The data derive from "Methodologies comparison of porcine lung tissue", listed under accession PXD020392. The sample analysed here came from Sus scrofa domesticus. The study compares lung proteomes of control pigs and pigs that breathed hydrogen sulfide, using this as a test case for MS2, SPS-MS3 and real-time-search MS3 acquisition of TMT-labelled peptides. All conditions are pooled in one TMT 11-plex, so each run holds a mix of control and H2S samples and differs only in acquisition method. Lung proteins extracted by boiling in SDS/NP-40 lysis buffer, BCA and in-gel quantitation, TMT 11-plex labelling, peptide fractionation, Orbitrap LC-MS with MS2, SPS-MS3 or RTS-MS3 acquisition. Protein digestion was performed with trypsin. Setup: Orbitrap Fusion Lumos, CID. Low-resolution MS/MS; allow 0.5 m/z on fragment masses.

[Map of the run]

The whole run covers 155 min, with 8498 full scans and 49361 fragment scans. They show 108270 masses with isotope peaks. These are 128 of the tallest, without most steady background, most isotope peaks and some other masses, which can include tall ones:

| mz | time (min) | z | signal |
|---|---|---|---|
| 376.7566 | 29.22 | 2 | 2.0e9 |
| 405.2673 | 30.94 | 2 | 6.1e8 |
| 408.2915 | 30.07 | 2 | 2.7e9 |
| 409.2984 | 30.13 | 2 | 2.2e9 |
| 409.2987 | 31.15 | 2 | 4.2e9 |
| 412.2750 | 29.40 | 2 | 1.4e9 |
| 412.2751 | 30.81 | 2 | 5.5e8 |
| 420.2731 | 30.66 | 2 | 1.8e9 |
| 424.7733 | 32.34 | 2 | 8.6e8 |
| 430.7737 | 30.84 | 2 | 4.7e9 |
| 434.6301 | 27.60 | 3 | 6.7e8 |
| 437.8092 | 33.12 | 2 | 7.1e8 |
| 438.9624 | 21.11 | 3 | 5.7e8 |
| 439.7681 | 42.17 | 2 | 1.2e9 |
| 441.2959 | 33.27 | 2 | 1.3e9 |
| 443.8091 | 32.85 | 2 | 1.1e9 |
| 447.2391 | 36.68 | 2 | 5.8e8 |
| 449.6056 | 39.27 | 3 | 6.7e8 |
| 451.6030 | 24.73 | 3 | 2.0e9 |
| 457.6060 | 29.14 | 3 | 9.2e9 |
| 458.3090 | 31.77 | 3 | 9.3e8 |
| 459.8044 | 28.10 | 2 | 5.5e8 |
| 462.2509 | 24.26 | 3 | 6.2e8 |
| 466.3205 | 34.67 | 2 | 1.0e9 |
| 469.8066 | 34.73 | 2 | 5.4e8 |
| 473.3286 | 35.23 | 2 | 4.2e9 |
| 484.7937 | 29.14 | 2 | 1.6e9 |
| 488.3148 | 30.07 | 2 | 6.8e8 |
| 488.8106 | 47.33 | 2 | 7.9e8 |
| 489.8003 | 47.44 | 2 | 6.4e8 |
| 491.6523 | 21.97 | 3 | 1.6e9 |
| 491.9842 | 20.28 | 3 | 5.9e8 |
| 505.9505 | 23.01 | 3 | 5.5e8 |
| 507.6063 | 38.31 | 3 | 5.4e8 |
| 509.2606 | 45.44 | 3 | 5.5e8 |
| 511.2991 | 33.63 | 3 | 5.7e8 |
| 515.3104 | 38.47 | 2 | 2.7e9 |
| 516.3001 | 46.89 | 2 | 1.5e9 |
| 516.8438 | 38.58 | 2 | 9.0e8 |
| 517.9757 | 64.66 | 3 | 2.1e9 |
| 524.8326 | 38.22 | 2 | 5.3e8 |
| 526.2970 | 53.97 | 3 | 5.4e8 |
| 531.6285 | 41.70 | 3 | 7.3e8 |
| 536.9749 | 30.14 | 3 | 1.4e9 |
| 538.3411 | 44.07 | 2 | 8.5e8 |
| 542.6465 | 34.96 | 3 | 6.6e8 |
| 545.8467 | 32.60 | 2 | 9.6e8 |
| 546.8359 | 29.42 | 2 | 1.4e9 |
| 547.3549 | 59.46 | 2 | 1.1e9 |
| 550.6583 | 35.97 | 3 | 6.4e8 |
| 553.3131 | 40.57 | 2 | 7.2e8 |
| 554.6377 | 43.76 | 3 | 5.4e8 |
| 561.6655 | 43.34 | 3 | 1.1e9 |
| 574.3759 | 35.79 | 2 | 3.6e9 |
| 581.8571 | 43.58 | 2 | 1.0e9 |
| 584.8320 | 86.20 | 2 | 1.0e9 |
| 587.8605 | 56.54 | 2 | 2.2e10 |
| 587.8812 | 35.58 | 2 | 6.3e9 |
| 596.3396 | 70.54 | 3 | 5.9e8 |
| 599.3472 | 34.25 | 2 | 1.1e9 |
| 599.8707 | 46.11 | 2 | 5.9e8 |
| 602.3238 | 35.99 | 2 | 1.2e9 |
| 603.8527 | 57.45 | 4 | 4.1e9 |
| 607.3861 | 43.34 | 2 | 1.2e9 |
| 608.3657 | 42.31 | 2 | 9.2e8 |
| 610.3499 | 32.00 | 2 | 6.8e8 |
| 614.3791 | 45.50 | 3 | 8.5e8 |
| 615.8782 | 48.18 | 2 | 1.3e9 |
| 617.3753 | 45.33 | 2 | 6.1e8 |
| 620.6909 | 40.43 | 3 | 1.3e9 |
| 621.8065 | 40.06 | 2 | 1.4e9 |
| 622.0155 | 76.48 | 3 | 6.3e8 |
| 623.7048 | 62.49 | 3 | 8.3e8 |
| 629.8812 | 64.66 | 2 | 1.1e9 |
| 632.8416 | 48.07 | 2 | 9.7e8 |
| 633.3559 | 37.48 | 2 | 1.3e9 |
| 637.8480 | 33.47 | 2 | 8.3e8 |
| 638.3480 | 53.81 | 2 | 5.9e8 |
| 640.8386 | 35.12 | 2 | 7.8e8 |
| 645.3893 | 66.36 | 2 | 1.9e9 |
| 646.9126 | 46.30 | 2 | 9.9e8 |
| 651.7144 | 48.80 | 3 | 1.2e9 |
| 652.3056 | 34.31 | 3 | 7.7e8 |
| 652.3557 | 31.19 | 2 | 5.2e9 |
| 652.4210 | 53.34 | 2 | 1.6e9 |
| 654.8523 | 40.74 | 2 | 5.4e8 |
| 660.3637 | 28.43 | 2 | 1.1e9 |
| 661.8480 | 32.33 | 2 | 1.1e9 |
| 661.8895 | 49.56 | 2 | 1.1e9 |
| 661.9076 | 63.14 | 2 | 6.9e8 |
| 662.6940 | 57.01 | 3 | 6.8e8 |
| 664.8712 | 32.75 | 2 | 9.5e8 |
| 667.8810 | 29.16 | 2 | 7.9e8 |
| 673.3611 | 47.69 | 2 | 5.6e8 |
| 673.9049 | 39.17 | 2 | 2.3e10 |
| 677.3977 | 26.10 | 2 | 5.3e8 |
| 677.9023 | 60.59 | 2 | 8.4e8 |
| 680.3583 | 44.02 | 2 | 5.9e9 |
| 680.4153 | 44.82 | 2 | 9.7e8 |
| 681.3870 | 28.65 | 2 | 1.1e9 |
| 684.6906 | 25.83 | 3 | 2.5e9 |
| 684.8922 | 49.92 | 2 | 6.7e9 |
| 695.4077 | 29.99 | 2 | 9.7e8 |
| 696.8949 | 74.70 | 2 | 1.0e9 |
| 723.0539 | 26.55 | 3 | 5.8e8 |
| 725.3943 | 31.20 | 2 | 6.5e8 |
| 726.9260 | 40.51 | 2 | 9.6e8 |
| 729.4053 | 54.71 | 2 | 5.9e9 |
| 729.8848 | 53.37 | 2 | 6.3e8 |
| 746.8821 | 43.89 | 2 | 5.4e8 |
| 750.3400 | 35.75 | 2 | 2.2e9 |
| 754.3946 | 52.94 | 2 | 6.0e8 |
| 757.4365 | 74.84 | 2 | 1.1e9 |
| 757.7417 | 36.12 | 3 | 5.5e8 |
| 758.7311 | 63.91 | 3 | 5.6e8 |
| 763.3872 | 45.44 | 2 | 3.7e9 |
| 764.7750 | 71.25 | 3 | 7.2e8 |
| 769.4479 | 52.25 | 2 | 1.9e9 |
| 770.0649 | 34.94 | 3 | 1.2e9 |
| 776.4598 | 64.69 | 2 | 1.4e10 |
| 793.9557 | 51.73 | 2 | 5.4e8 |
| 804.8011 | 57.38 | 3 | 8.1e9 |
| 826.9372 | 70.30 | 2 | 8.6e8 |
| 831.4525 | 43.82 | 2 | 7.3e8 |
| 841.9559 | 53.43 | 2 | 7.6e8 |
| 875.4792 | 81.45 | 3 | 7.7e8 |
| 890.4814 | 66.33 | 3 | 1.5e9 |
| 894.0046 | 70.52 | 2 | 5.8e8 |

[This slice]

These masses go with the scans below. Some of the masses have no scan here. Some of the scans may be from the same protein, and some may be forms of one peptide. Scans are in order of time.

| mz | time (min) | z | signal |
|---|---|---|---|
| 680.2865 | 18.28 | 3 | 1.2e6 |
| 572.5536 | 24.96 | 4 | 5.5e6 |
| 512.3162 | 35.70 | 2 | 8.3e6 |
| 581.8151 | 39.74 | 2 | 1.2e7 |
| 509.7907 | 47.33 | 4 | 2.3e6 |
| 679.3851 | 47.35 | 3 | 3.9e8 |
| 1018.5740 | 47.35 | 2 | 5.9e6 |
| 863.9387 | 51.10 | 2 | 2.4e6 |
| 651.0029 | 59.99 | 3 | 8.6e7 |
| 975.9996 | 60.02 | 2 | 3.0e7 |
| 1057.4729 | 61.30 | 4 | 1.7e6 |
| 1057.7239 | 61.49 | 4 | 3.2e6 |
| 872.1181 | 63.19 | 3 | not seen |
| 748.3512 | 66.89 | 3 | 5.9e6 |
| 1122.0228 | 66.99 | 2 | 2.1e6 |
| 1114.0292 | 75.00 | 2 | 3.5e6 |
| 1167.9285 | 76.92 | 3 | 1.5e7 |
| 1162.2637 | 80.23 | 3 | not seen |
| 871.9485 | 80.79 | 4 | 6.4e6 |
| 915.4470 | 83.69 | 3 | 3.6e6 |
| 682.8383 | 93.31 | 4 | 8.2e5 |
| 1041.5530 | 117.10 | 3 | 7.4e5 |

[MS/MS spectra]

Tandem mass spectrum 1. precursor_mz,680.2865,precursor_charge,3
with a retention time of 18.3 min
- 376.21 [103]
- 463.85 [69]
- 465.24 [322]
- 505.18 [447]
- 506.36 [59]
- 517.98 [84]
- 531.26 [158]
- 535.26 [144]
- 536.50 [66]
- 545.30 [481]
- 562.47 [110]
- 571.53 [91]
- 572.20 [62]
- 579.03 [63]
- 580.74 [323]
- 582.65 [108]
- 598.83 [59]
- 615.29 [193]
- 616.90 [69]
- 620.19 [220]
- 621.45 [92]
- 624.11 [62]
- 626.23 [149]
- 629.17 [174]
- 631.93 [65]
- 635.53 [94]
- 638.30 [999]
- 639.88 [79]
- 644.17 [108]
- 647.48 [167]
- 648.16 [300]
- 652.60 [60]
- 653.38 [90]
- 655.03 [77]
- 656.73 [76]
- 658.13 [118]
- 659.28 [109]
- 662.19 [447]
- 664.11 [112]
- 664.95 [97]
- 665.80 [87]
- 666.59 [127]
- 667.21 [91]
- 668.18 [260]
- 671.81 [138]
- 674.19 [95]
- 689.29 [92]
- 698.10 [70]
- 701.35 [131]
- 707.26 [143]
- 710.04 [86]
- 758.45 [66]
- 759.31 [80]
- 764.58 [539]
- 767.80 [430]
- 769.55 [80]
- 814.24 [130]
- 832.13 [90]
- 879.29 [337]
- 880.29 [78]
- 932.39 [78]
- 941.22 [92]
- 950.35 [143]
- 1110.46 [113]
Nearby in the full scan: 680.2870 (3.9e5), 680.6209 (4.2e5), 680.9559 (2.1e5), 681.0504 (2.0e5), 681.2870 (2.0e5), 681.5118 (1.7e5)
Fragment assignments:
- 376.21: y1
- 465.24: b6++
- 505.18: y2
- 506.36: y2 iso1
- 545.30: b7++
- 580.74: b8++
- 620.19: y3
- 629.17: b9-H2O++
- 638.30: b9++
- 666.59: b10++
- 674.19: p-H2O+++
- 689.29: y4-H2O
- 701.35: b11-H2O++
- 707.26: y4
- 767.80: b12++ or y12++
- 814.24: b5
- 832.13: b13++
- 879.29: y6
- 880.29: y6 iso1
- 932.39: y7-H2O
- 950.35: y7
- 1110.46: y8
Suggested sequence: [TMT6plex]-C[Carbamidomethyl]DGDHDC[Carbamidomethyl]ADGSDEK[TMT6plex] (0.99)
From: Prolow-density lipoprotein receptor-related protein 1 (A0A8D1AQB3)

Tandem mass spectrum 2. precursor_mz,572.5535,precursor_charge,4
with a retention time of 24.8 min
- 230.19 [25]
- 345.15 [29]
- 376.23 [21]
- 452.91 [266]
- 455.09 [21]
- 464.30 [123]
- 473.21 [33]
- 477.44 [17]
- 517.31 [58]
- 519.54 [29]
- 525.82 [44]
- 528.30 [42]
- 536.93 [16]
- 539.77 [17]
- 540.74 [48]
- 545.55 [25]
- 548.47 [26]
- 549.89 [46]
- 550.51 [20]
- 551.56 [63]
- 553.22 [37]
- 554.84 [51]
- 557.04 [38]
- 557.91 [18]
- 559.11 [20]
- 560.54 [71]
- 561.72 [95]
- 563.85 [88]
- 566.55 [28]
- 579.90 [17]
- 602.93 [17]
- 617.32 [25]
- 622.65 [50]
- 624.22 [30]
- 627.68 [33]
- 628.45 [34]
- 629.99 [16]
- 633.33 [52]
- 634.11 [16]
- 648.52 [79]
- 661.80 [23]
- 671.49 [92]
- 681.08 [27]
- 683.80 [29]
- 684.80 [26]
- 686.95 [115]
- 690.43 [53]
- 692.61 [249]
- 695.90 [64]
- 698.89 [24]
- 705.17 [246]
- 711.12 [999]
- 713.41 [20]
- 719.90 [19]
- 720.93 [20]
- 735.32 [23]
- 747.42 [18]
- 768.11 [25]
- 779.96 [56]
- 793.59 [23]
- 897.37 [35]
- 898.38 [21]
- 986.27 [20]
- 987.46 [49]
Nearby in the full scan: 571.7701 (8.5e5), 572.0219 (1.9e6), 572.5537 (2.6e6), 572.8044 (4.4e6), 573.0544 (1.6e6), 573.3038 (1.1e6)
Fragment assignments:
- 345.15: b1
- 452.91: b4++
- 464.30: b6+++
- 671.49: b11+++
- 686.95: b6-H2O++
- 692.61: y9++
- 695.90: b6++
- 705.17: b12+++
- 793.59: y11++
- 897.37: y7
- 898.38: y7 iso1
Suggested sequence: [TMT6plex]-DK[TMT6plex]SDEK[TMT6plex]PSYC[Carbamidomethyl]NTR (0.99)
From: Prolow-density lipoprotein receptor-related protein 1 (A0A8D1AQB3)

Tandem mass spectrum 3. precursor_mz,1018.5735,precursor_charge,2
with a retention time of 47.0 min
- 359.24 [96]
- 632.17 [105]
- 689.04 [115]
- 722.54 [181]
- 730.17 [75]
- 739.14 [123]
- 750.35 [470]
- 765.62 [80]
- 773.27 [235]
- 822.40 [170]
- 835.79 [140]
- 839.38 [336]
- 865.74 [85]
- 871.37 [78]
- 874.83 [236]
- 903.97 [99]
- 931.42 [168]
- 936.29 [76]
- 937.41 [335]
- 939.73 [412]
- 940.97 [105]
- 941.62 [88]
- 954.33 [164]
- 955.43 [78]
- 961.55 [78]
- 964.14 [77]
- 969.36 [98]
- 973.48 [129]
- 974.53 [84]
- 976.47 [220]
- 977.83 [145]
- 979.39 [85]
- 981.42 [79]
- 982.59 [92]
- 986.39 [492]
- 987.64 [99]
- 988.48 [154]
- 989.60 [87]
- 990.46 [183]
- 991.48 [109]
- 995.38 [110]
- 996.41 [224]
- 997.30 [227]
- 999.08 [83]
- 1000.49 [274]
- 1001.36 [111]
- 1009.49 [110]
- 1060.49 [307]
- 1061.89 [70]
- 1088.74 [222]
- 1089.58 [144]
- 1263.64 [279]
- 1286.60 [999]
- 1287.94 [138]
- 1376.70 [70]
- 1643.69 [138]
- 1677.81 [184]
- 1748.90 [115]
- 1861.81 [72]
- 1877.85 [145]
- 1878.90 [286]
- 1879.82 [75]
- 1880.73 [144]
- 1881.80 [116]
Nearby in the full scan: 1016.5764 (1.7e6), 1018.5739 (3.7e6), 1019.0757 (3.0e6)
Fragment assignments:
- 359.24: y3
- 689.04: b8++
- 722.54: a2
- 750.35: b2
- 773.27: y7
- 822.40: y13++
- 839.38: b11++
- 931.42: b13++
- 973.48: y9
- 974.53: y9 iso1
- 976.47: b4
- 1009.49: p-H2O++
- 1060.49: y10
- 1263.64: b7
- 1286.60: y12
- 1376.70: b8
- 1643.69: y13
- 1677.81: b11
- 1748.90: b12
- 1861.81: b13
Suggested sequence: [TMT6plex]-YK[TMT6plex]PESAELTAEAIR (0.99)
From: Protein disulfide-isomerase (P4HB, A0A8D1DZH8)

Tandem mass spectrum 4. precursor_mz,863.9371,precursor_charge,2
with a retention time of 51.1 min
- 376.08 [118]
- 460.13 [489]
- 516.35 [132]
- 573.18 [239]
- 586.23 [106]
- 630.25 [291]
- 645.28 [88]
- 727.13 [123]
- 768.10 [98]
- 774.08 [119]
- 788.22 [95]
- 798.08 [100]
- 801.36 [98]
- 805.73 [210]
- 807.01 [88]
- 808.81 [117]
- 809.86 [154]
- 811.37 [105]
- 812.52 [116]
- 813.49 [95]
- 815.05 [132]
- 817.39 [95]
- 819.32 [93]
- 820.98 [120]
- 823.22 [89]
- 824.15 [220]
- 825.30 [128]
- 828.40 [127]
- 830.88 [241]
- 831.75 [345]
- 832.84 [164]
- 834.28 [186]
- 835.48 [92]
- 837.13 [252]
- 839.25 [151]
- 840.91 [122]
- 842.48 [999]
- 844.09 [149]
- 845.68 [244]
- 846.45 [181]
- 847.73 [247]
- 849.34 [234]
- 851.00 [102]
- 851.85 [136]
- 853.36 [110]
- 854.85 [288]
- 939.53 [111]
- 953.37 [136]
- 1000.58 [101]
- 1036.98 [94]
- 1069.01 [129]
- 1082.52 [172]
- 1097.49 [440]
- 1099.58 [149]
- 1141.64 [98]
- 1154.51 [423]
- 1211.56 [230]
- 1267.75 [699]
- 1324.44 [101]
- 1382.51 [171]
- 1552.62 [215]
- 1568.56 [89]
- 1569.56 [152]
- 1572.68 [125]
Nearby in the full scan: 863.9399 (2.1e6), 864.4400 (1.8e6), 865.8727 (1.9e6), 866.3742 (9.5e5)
Fragment assignments:
- 460.13: b2
- 516.35: y4
- 573.18: b3
- 630.25: b4
- 645.28: y5
- 727.13: b5
- 854.85: p-H2O++
- 953.37: b7
- 1000.58: y8
- 1082.52: b8
- 1097.49: y9
- 1154.51: y10
- 1211.56: b9
- 1267.75: y11
- 1324.44: b10
- 1382.51: y12
- 1552.62: b12
Suggested sequence: [TMT6plex]-DDLGPPEEEIVER (0.99)
From: KASH5-like coiled-coil domain-containing protein (IRAG2, A0A8D0U8N5)

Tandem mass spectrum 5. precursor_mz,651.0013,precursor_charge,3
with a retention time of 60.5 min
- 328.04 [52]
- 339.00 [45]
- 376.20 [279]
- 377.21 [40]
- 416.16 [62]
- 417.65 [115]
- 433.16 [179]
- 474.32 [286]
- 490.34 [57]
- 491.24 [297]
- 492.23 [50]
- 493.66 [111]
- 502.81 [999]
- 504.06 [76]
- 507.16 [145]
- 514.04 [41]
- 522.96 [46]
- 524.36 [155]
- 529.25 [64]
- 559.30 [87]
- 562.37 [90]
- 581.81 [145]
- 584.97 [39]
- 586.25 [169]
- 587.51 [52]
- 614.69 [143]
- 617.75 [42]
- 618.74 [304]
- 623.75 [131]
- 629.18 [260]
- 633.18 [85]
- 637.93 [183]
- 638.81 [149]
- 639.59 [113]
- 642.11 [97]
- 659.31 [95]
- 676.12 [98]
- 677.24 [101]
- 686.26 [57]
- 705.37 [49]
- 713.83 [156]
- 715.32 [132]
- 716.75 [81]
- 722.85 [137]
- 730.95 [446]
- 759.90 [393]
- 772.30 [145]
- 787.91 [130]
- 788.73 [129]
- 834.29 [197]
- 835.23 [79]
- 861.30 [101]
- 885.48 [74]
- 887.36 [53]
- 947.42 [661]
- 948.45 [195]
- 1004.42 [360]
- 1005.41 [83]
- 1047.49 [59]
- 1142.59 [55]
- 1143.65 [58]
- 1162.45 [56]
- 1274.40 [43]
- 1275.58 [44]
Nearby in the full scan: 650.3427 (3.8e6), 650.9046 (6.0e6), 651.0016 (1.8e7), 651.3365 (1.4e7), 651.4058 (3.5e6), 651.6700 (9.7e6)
Fragment assignments:
- 376.20: y1
- 377.21: y1 iso1
- 417.65: b5++
- 474.32: b6++
- 490.34: b2
- 491.24: y2
- 492.23: y2 iso1
- 493.66: y6-H2O++
- 502.81: y6++
- 522.96: b7++
- 559.30: y7++ or b3-H2O
- 623.75: y8++
- 637.93: b9++
- 659.31: y3-H2O
- 677.24: y3
- 705.37: b4
- 730.95: b10++
- 834.29: b5
- 835.23: b5 iso1
- 947.42: b6
- 948.45: b6 iso1
- 1004.42: y6
- 1005.41: y6 iso1
- 1142.59: b8-NH3
- 1274.40: b9
Suggested sequence: [TMT6plex]-LM[Oxidation]SQELPDDWDK[TMT6plex] (0.99)
From: Protein disulfide-isomerase (P4HB, A0A8D1DZH8)

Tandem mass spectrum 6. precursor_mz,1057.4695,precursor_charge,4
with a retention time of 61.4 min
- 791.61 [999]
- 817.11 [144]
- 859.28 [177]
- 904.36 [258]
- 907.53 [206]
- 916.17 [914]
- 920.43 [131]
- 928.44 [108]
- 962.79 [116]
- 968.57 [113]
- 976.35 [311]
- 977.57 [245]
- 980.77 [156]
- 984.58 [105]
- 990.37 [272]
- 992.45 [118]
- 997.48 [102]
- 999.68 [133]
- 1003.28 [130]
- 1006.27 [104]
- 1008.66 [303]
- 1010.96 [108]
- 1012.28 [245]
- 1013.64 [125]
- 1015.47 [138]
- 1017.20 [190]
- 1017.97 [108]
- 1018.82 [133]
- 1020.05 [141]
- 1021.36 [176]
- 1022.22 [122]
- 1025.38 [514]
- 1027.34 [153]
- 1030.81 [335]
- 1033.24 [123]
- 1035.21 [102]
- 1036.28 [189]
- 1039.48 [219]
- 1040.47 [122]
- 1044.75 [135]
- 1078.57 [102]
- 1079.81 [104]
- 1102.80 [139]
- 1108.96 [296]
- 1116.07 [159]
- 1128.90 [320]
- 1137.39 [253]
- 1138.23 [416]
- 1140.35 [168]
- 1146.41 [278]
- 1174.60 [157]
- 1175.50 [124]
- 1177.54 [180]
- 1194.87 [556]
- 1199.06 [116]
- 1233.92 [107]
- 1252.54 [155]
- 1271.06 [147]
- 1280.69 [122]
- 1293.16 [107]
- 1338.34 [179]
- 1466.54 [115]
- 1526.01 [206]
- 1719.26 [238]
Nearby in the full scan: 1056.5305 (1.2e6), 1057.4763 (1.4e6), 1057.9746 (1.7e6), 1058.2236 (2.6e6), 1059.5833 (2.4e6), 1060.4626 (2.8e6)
Fragment assignments:
- 791.61: y7
- 904.36: y8
- 916.17: b14++
- 920.43: y16++
- 1137.39: b18++
- 1177.54: y10 or b8
- 1194.87: b19++
- 1199.06: y21++
- 1280.69: b21++
- 1338.34: b22++
- 1526.01: y27++ or b25++
Suggested sequence: [TMT6plex]-VYDESIQLDHEGTNPC[Carbamidomethyl]SVNN[Deamidated]GDC[Carbamidomethyl]SQLC[Carbamidomethyl]LPTSETTR (0.40) or [TMT6plex]-VYDESIQLDHEGTNPC[Carbamidomethyl]SVN[Deamidated]NGDC[Carbamidomethyl]SQLC[Carbamidomethyl]LPTSETTR (0.10)
From: Prolow-density lipoprotein receptor-related protein 1 (A0A8D1AQB3), if the peptide is right

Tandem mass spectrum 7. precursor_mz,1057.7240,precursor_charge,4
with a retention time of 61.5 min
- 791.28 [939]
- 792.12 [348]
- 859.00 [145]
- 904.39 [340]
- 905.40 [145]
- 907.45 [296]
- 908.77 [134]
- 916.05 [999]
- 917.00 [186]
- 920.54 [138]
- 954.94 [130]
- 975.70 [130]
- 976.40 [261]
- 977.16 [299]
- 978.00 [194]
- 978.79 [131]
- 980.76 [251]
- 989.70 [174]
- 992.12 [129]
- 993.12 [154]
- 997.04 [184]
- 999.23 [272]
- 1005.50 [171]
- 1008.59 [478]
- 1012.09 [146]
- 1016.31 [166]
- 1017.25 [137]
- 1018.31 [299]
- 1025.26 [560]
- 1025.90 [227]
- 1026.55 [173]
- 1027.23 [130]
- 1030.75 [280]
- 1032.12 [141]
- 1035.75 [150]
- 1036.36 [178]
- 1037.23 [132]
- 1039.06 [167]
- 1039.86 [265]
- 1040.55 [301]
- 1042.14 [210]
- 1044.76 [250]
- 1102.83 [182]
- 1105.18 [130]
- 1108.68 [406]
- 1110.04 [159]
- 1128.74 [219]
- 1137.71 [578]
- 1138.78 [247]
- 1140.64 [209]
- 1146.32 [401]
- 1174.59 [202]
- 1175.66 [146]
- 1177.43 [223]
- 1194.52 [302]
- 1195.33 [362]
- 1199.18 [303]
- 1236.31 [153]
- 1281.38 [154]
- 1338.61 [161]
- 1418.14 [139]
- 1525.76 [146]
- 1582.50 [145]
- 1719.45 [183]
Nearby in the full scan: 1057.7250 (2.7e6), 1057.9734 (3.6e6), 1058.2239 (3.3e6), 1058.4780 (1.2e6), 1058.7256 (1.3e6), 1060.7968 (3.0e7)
Fragment assignments:
- 791.28: y7
- 792.12: y7 iso1
- 859.00: b13++
- 904.39: y8
- 905.40: y8 iso1
- 916.05: b14++
- 920.54: y16++
- 977.16: y17++
- 1027.23: y18++
- 1137.71: b18++
- 1177.43: y10 or b8
- 1194.52: b19++
- 1199.18: y21++
- 1418.14: b23++
- 1525.76: y27++ or b25++
- 1582.50: y28++ or b26++
Suggested sequence: [TMT6plex]-VYDESIQLDHEGTNPC[Carbamidomethyl]SVNN[Deamidated]GDC[Carbamidomethyl]SQLC[Carbamidomethyl]LPTSETTR with an M+1 precursor (0.35)
From: Prolow-density lipoprotein receptor-related protein 1 (A0A8D1AQB3), if the peptide is right

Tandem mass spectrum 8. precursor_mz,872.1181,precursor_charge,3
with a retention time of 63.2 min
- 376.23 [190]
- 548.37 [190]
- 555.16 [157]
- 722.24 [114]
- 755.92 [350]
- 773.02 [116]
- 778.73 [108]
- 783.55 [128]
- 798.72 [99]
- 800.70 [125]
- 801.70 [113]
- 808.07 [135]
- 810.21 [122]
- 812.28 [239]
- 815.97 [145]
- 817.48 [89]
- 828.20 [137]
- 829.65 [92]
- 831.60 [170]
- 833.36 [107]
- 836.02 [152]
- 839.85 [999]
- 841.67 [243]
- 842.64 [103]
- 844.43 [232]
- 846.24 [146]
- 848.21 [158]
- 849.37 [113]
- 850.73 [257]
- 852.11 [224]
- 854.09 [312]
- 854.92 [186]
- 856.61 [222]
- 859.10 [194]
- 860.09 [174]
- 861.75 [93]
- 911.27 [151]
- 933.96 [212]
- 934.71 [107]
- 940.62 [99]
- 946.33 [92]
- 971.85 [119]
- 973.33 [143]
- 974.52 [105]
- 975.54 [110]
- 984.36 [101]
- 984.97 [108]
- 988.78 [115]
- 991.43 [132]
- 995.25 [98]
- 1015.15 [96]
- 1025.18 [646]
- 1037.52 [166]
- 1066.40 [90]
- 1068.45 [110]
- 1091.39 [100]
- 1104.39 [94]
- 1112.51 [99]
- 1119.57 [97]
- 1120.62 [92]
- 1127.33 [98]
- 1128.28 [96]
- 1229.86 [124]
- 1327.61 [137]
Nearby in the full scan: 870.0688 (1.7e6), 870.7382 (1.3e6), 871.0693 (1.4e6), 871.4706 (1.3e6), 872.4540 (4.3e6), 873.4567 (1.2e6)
Fragment assignments:
- 376.23: y1
- 548.37: y3
- 555.16: b3
- 755.92: b11++
- 812.28: b12++
- 911.27: b6
- 933.96: b14++
- 975.54: b15-H2O++
- 984.36: b15++
- 991.43: y7
- 1025.18: b16-H2O++
- 1091.39: b17++
- 1104.39: y8
Suggested sequence: [TMT6plex]-EPVPMQDQEQVLNETVDGK[TMT6plex] (0.90)
From: Ras GTPase-activating protein 1 (A0A4X1TA99)

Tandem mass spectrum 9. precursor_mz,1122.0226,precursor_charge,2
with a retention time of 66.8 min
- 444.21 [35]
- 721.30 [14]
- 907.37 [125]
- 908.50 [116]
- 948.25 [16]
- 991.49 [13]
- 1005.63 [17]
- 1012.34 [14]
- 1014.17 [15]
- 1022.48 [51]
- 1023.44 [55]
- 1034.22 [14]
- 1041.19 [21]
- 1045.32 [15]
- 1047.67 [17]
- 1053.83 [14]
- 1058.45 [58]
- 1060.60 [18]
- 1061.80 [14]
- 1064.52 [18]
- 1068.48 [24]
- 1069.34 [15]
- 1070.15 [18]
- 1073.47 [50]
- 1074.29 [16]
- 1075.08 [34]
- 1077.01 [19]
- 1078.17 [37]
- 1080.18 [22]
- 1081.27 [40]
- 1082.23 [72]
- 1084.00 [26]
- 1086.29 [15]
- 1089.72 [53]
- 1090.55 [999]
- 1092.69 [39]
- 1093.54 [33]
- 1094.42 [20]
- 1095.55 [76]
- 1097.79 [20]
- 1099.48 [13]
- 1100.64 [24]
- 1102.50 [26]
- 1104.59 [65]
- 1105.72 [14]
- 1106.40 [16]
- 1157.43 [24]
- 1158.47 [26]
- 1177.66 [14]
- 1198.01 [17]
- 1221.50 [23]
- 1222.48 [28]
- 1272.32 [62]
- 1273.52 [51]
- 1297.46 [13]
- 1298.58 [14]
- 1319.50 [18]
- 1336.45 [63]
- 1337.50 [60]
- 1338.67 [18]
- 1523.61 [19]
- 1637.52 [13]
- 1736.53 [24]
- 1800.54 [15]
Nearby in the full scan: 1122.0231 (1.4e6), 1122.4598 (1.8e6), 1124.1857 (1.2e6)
Fragment assignments:
- 444.21: b2
- 907.37: y8
- 1022.48: y9
- 1221.50: b8
- 1336.45: b9
- 1337.50: b9 iso1
Suggested sequence: [TMT6plex]-VDVM[Oxidation]QQC[Carbamidomethyl]DDGWFVGVSR (0.90)
From: Vinexin (A0A8D1D6N6)

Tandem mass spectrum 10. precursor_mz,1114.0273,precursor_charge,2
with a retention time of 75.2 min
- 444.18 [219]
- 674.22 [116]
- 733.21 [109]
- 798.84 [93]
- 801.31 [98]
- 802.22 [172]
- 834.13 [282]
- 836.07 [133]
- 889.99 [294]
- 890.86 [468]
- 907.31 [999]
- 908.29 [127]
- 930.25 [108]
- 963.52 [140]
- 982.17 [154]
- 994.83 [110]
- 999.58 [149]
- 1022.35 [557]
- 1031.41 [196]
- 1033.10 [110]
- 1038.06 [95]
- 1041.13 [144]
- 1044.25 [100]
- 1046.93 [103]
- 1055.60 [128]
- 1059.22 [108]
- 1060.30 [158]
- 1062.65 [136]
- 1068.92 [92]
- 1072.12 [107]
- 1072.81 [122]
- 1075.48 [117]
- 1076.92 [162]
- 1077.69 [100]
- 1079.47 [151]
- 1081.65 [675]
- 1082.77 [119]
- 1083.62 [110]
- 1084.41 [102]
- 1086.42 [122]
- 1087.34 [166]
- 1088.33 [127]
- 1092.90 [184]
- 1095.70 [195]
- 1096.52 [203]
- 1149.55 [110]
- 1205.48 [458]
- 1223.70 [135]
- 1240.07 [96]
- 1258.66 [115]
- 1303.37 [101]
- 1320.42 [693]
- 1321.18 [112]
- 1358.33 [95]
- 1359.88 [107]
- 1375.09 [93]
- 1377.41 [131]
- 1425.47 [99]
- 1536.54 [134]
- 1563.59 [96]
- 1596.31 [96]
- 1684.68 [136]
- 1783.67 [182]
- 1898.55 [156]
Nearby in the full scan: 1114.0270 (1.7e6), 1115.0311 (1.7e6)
Compared with scan 9, the neutral mass is about 15.99 Da lighter. Shared peaks include scan 9's b2, y8 and y9. Shifted by that mass: that scan's b8 to 1205.48, b9 to 1320.42.
Fragment assignments:
- 444.18: b2
- 674.22: b4
- 802.22: b5
- 907.31: y8
- 908.29: y8 iso1
- 930.25: b6
- 1022.35: y9
- 1205.48: b8
- 1303.37: b9-NH3
- 1320.42: b9
- 1377.41: b10
- 1425.47: y12
- 1536.54: y13-NH3
- 1563.59: b11
- 1684.68: y14
- 1783.67: y15
- 1898.55: y16
Suggested sequence: [TMT6plex]-VDVMQQC[Carbamidomethyl]DDGWFVGVSR (0.99)
From: Vinexin (A0A8D1D6N6)

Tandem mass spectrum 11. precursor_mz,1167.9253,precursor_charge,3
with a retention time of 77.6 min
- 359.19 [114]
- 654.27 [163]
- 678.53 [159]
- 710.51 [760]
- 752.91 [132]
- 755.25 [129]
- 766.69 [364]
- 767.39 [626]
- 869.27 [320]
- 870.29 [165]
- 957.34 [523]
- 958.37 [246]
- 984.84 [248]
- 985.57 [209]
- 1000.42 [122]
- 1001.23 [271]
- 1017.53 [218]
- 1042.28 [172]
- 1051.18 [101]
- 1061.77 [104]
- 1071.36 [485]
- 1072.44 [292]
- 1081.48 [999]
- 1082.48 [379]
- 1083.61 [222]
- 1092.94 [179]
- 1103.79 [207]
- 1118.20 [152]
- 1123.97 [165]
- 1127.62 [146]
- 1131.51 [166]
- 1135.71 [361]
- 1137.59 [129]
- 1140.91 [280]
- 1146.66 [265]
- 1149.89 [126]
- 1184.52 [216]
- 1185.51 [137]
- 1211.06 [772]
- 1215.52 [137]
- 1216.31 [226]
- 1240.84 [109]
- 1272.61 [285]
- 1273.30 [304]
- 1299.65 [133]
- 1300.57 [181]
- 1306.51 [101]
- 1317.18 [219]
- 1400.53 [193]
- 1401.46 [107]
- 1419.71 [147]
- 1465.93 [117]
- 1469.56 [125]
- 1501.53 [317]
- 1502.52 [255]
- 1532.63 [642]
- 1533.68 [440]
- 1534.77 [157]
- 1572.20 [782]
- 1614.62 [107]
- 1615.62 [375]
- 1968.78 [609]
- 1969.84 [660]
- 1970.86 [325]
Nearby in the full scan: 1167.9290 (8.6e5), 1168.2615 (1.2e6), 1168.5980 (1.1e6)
Fragment assignments:
- 359.19: y3
- 710.51: b10++
- 755.25: b4
- 767.39: b11++
- 869.27: b5
- 870.29: b5 iso1
- 957.34: y8
- 958.37: y8 iso1
- 985.57: y17++
- 1000.42: b15++
- 1051.18: b16++
- 1081.48: b7
- 1082.48: b7 iso1
- 1092.94: b17-NH3++ or b17-H2O++
- 1149.89: b18-H2O++
- 1211.06: y21++
- 1215.52: b19++
- 1273.30: b20++
- 1300.57: y11
- 1306.51: b9
- 1317.18: y23++
- 1419.71: b10
- 1465.93: b23++
- 1502.52: y13
- 1532.63: b11
- 1533.68: b11 iso1
- 1572.20: b25++
- 1615.62: y14 or b26++
Suggested sequence: [TMT6plex]-M[Oxidation]QHLNPDPQLIPEQITTDIN[Deamidated]PEC[Carbamidomethyl]LVSPR (0.70) or [TMT6plex]-M[Oxidation]QHLNPDPQLIPEQ[Deamidated]ITTDINPEC[Carbamidomethyl]LVSPR (0.10) or [TMT6plex]-M[Oxidation]QHLNPDPQLIPEQITTDINPEC[Carbamidomethyl]LVSPR with an M+1 precursor (0.05) or [TMT6plex]-M[Oxidation]QHLNPDPQ[Deamidated]LIPEQITTDINPEC[Carbamidomethyl]LVSPR (0.05)
From: FERM domain containing kindlin 2 (FERMT2, A0A8D0MDH7)

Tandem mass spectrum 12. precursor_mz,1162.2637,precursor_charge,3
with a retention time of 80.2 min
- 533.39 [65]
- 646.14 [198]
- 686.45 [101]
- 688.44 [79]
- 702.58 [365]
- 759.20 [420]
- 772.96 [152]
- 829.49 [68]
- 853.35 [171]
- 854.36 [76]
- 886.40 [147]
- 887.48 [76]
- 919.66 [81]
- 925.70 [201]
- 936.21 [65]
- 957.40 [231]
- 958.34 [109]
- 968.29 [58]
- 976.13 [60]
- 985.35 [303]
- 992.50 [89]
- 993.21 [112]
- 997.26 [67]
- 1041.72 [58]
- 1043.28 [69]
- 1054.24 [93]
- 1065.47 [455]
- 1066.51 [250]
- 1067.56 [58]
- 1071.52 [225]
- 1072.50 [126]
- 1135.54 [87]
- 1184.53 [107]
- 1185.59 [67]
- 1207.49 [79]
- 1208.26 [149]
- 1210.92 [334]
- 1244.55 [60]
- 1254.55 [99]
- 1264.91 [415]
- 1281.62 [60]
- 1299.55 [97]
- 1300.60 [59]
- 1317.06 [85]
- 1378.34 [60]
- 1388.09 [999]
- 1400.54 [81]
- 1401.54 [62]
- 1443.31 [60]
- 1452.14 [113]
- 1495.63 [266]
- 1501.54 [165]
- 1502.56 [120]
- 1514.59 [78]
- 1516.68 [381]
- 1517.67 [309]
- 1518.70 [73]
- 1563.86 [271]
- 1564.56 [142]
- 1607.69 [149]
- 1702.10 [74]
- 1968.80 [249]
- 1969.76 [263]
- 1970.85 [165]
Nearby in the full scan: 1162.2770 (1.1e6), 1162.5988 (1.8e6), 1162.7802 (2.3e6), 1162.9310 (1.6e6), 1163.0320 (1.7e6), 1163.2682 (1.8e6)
Fragment assignments:
- 533.39: b7++
- 646.14: b9++
- 702.58: b10++
- 759.20: b11++
- 853.35: b5
- 854.36: b5 iso1
- 957.40: y8
- 958.34: y8 iso1
- 976.13: y17-H2O++
- 985.35: y17++
- 992.50: b15++
- 1041.72: y18++
- 1043.28: b16++
- 1065.47: b7
- 1066.51: b7 iso1
- 1071.52: y9
- 1072.50: y9 iso1
- 1184.53: y10
- 1185.59: y10 iso1
- 1207.49: b19++
- 1210.92: y21++
- 1264.91: b20++
- 1281.62: y11-H2O
- 1299.55: y11
- 1300.60: y11 iso1
- 1317.06: y23++
- 1400.54: y12
- 1401.54: y12 iso1
- 1501.54: y13
- 1502.56: y13 iso1
- 1516.68: b11
- 1517.67: b11 iso1
- 1563.86: b25++
- 1607.69: b26++
- 1968.80: y17
- 1969.76: y17 iso1
Suggested sequence: [TMT6plex]-MQHLNPDPQLIPEQITTDINPEC[Carbamidomethyl]LVSPR (0.99)
From: FERM domain containing kindlin 2 (FERMT2, A0A8D0MDH7)

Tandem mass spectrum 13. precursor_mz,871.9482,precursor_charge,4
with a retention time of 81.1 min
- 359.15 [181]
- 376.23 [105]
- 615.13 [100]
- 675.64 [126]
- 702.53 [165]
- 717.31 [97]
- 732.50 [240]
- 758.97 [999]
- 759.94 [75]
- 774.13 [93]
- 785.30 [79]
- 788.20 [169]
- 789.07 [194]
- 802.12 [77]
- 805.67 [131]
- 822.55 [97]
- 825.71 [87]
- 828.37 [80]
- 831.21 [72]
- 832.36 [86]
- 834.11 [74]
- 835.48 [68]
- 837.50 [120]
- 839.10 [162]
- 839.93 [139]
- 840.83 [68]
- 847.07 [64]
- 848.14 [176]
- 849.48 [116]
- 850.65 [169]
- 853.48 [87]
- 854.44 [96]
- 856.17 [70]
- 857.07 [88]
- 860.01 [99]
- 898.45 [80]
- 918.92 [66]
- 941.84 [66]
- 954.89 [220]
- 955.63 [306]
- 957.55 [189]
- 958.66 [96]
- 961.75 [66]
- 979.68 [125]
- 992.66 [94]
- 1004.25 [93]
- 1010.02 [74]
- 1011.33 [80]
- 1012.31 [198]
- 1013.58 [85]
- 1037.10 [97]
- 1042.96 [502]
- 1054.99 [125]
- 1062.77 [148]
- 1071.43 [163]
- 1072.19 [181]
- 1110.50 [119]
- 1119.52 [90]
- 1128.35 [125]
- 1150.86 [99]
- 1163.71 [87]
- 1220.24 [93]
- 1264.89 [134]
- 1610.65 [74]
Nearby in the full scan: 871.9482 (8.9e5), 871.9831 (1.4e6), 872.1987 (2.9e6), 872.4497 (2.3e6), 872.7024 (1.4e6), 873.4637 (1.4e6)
The same neutral mass as scan 12, in a different charge state. The peaks in common include that scan's b5, b10++, b11++, b15++, b16++, b20++, y8 and y9.
Fragment assignments:
- 359.15: y3
- 702.53: b10++
- 758.97: b11++
- 835.48: b5-H2O
- 853.48: b5
- 957.55: y8
- 958.66: y8 iso1
- 992.66: b15++
- 1042.96: b16++
- 1071.43: y9
- 1150.86: b18++
- 1264.89: b20++
Suggested sequence: [TMT6plex]-MQHLNPDPQLIPEQITTDINPEC[Carbamidomethyl]LVSPR (0.90)
From: FERM domain containing kindlin 2 (FERMT2, A0A8D0MDH7)

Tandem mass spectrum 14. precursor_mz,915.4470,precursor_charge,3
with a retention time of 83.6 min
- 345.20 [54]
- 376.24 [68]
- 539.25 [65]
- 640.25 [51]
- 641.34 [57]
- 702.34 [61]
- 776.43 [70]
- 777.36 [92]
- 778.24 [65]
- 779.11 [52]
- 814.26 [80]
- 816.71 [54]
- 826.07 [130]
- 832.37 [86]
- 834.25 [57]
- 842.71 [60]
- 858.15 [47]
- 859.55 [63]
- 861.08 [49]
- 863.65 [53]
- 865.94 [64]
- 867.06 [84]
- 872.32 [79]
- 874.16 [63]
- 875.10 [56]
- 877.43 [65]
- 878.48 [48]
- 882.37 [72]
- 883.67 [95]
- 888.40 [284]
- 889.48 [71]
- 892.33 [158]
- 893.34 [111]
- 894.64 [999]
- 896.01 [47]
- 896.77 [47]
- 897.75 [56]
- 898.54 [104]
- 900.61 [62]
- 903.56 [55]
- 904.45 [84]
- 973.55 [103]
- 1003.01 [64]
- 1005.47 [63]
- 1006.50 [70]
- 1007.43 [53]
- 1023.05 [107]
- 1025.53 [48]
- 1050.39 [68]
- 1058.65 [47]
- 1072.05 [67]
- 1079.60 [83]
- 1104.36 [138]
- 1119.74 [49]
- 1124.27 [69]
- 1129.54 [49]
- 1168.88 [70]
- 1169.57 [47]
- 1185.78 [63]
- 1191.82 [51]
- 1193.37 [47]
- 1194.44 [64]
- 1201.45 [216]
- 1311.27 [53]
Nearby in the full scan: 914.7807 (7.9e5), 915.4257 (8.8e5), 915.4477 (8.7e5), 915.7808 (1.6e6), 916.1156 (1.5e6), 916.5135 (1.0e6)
Fragment assignments:
- 345.20: b1
- 376.24: y1
- 539.25: y2
- 640.25: y3
- 776.43: y11++
- 777.36: y4 or b5
- 892.33: b6 or y5
- 1005.47: y6
- 1050.39: a7
- 1193.37: b8
Suggested sequence: [TMT6plex]-N[Deamidated]GM[Oxidation]VEDWDSFQAILDHTYK[TMT6plex] (0.75)
From: Actin-like protein 6A (ACTL6A, A0A8D1WC33), if the peptide is right

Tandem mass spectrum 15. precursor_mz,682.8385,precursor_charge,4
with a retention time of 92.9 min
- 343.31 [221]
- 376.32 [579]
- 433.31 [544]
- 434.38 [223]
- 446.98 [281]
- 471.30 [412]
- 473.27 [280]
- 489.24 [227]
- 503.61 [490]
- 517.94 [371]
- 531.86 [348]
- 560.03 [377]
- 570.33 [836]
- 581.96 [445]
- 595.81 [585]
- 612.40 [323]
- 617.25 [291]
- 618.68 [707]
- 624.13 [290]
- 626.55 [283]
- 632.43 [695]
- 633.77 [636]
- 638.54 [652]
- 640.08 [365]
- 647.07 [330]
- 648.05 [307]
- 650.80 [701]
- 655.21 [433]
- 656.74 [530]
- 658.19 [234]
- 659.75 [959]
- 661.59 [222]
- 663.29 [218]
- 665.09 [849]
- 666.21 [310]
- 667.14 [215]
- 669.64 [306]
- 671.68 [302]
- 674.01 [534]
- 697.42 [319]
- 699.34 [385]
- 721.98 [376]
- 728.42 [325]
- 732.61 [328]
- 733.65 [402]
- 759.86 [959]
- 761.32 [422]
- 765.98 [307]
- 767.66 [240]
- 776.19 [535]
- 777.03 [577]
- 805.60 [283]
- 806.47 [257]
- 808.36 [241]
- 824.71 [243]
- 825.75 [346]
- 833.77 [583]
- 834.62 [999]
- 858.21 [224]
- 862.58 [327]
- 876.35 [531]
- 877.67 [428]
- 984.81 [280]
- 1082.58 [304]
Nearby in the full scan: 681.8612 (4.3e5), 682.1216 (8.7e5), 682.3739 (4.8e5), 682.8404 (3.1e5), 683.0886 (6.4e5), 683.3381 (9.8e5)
Fragment assignments:
- 376.32: y1
- 446.98: y5++
- 489.24: y10+++
- 659.75: y9++
- 761.32: b5
- 833.77: y12++
- 858.21: b6-H2O
- 862.58: b13++
- 876.35: b6
- 984.81: y14++
Suggested sequence: [TMT6plex]-N[Deamidated]GMVEDWDSFQAILDHTYK[TMT6plex] (0.95)
From: Actin-like protein 6A (ACTL6A, A0A8D1WC33)

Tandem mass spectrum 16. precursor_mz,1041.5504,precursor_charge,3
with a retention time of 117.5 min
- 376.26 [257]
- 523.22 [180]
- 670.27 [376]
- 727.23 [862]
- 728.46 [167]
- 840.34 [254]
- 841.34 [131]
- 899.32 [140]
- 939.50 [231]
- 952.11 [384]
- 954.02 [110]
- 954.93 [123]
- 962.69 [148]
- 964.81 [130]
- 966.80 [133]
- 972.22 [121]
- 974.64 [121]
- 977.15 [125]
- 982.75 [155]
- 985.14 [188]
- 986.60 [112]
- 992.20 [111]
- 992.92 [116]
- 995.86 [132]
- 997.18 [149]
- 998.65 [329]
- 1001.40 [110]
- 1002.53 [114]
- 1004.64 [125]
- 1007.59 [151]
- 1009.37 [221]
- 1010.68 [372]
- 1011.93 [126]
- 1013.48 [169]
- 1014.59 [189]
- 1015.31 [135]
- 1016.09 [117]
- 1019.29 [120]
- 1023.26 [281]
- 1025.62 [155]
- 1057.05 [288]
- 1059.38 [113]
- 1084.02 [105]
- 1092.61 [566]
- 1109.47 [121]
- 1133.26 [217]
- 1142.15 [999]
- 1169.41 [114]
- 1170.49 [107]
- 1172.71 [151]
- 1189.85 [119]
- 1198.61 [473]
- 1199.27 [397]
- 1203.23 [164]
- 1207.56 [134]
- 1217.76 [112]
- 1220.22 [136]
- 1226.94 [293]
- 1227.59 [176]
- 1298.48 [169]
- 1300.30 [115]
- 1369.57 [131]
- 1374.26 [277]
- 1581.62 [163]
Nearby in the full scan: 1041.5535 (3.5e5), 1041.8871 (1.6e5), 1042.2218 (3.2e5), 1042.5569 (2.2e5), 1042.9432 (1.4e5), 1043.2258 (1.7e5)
Fragment assignments:
- 376.26: y1
- 523.22: y2
- 670.27: y3
- 727.23: y4
- 840.34: y5
- 841.34: y5 iso1
- 899.32: b10
- 939.50: y6
- 998.65: b22-H2O++
- 1007.59: b22++
- 1009.37: b12-H2O
- 1010.68: y7
- 1013.48: y17++
- 1057.05: b23++
- 1084.02: y19++
- 1092.61: b24++
- 1109.47: y8
- 1142.15: b25++
- 1169.41: b14
- 1198.61: b26++
- 1226.94: b27++
- 1298.48: b15
- 1369.57: b16
- 1374.26: b29++
- 1581.62: b18
Suggested sequence: TGPAATTLADGAAAEALVESSEVAVIGFFK[TMT6plex] (0.99)
From: Protein disulfide-isomerase (P4HB, A0A8D1DZH8)

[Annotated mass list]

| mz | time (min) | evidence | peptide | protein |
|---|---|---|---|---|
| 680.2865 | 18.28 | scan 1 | [TMT6plex]-C[Carbamidomethyl]DGDHDC[Carbamidomethyl]ADGSDEK[TMT6plex] | Prolow-density lipoprotein receptor-related protein 1 (A0A8D1AQB3) |
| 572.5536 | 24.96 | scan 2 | [TMT6plex]-DK[TMT6plex]SDEK[TMT6plex]PSYC[Carbamidomethyl]NTR | Prolow-density lipoprotein receptor-related protein 1 (A0A8D1AQB3) |
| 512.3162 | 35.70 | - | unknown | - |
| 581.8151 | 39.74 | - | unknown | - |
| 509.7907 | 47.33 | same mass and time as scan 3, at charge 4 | [TMT6plex]-YK[TMT6plex]PESAELTAEAIR | P4HB |
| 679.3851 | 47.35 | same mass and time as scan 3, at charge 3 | [TMT6plex]-YK[TMT6plex]PESAELTAEAIR | P4HB |
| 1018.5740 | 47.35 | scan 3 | [TMT6plex]-YK[TMT6plex]PESAELTAEAIR | P4HB |
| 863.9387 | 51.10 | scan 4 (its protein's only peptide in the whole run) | [TMT6plex]-DDLGPPEEEIVER | IRAG2 (rests on one peptide) |
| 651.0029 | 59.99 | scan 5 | [TMT6plex]-LM[Oxidation]SQELPDDWDK[TMT6plex] | P4HB |
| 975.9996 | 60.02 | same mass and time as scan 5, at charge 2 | [TMT6plex]-LM[Oxidation]SQELPDDWDK[TMT6plex] | P4HB |
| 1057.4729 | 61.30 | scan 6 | [TMT6plex]-VYDESIQLDHEGTNPC[Carbamidomethyl]SVNN[Deamidated]GDC[Carbamidomethyl]SQLC[Carbamidomethyl]LPTSETTR (only a guess) | Prolow-density lipoprotein receptor-related protein 1 (A0A8D1AQB3), if the peptide is right |
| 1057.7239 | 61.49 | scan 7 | [TMT6plex]-VYDESIQLDHEGTNPC[Carbamidomethyl]SVNN[Deamidated]GDC[Carbamidomethyl]SQLC[Carbamidomethyl]LPTSETTR with an M+1 precursor (only a guess) | Prolow-density lipoprotein receptor-related protein 1 (A0A8D1AQB3), if the peptide is right |
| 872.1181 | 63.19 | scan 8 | [TMT6plex]-EPVPMQDQEQVLNETVDGK[TMT6plex] | Ras GTPase-activating protein 1 (A0A4X1TA99) |
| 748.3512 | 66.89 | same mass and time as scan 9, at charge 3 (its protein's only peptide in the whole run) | [TMT6plex]-VDVM[Oxidation]QQC[Carbamidomethyl]DDGWFVGVSR | Vinexin (A0A8D1D6N6) (rests on one peptide) |
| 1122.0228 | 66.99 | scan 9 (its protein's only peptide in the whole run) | [TMT6plex]-VDVM[Oxidation]QQC[Carbamidomethyl]DDGWFVGVSR | Vinexin (A0A8D1D6N6) (rests on one peptide) |
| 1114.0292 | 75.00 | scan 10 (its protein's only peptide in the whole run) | [TMT6plex]-VDVMQQC[Carbamidomethyl]DDGWFVGVSR | Vinexin (A0A8D1D6N6) (rests on one peptide) |
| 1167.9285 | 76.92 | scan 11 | [TMT6plex]-M[Oxidation]QHLNPDPQLIPEQITTDIN[Deamidated]PEC[Carbamidomethyl]LVSPR (modification uncertain) | FERMT2 |
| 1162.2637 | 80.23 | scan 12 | [TMT6plex]-MQHLNPDPQLIPEQITTDINPEC[Carbamidomethyl]LVSPR | FERMT2 |
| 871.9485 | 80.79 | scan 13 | [TMT6plex]-MQHLNPDPQLIPEQITTDINPEC[Carbamidomethyl]LVSPR | FERMT2 |
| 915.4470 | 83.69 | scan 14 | [TMT6plex]-N[Deamidated]GM[Oxidation]VEDWDSFQAILDHTYK[TMT6plex] (uncertain) | ACTL6A, if the peptide is right |
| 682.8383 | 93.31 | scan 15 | [TMT6plex]-N[Deamidated]GMVEDWDSFQAILDHTYK[TMT6plex] | ACTL6A |
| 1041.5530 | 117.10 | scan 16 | TGPAATTLADGAAAEALVESSEVAVIGFFK[TMT6plex] | P4HB |

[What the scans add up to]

- Scans 1 and 2: 2 peptides of Prolow-density lipoprotein receptor-related protein 1 (A0A8D1AQB3). These scans cover residues 2618-2630 and 3660-3673 of its 4610 residues. Scans 6 and 7 may belong here too.
- Scans 3, 5 and 16: 3 peptides of Protein disulfide-isomerase (P4HB, A0A8D1DZH8). These scans cover residues 133-162, 327-340 and 355-366 of its 623 residues.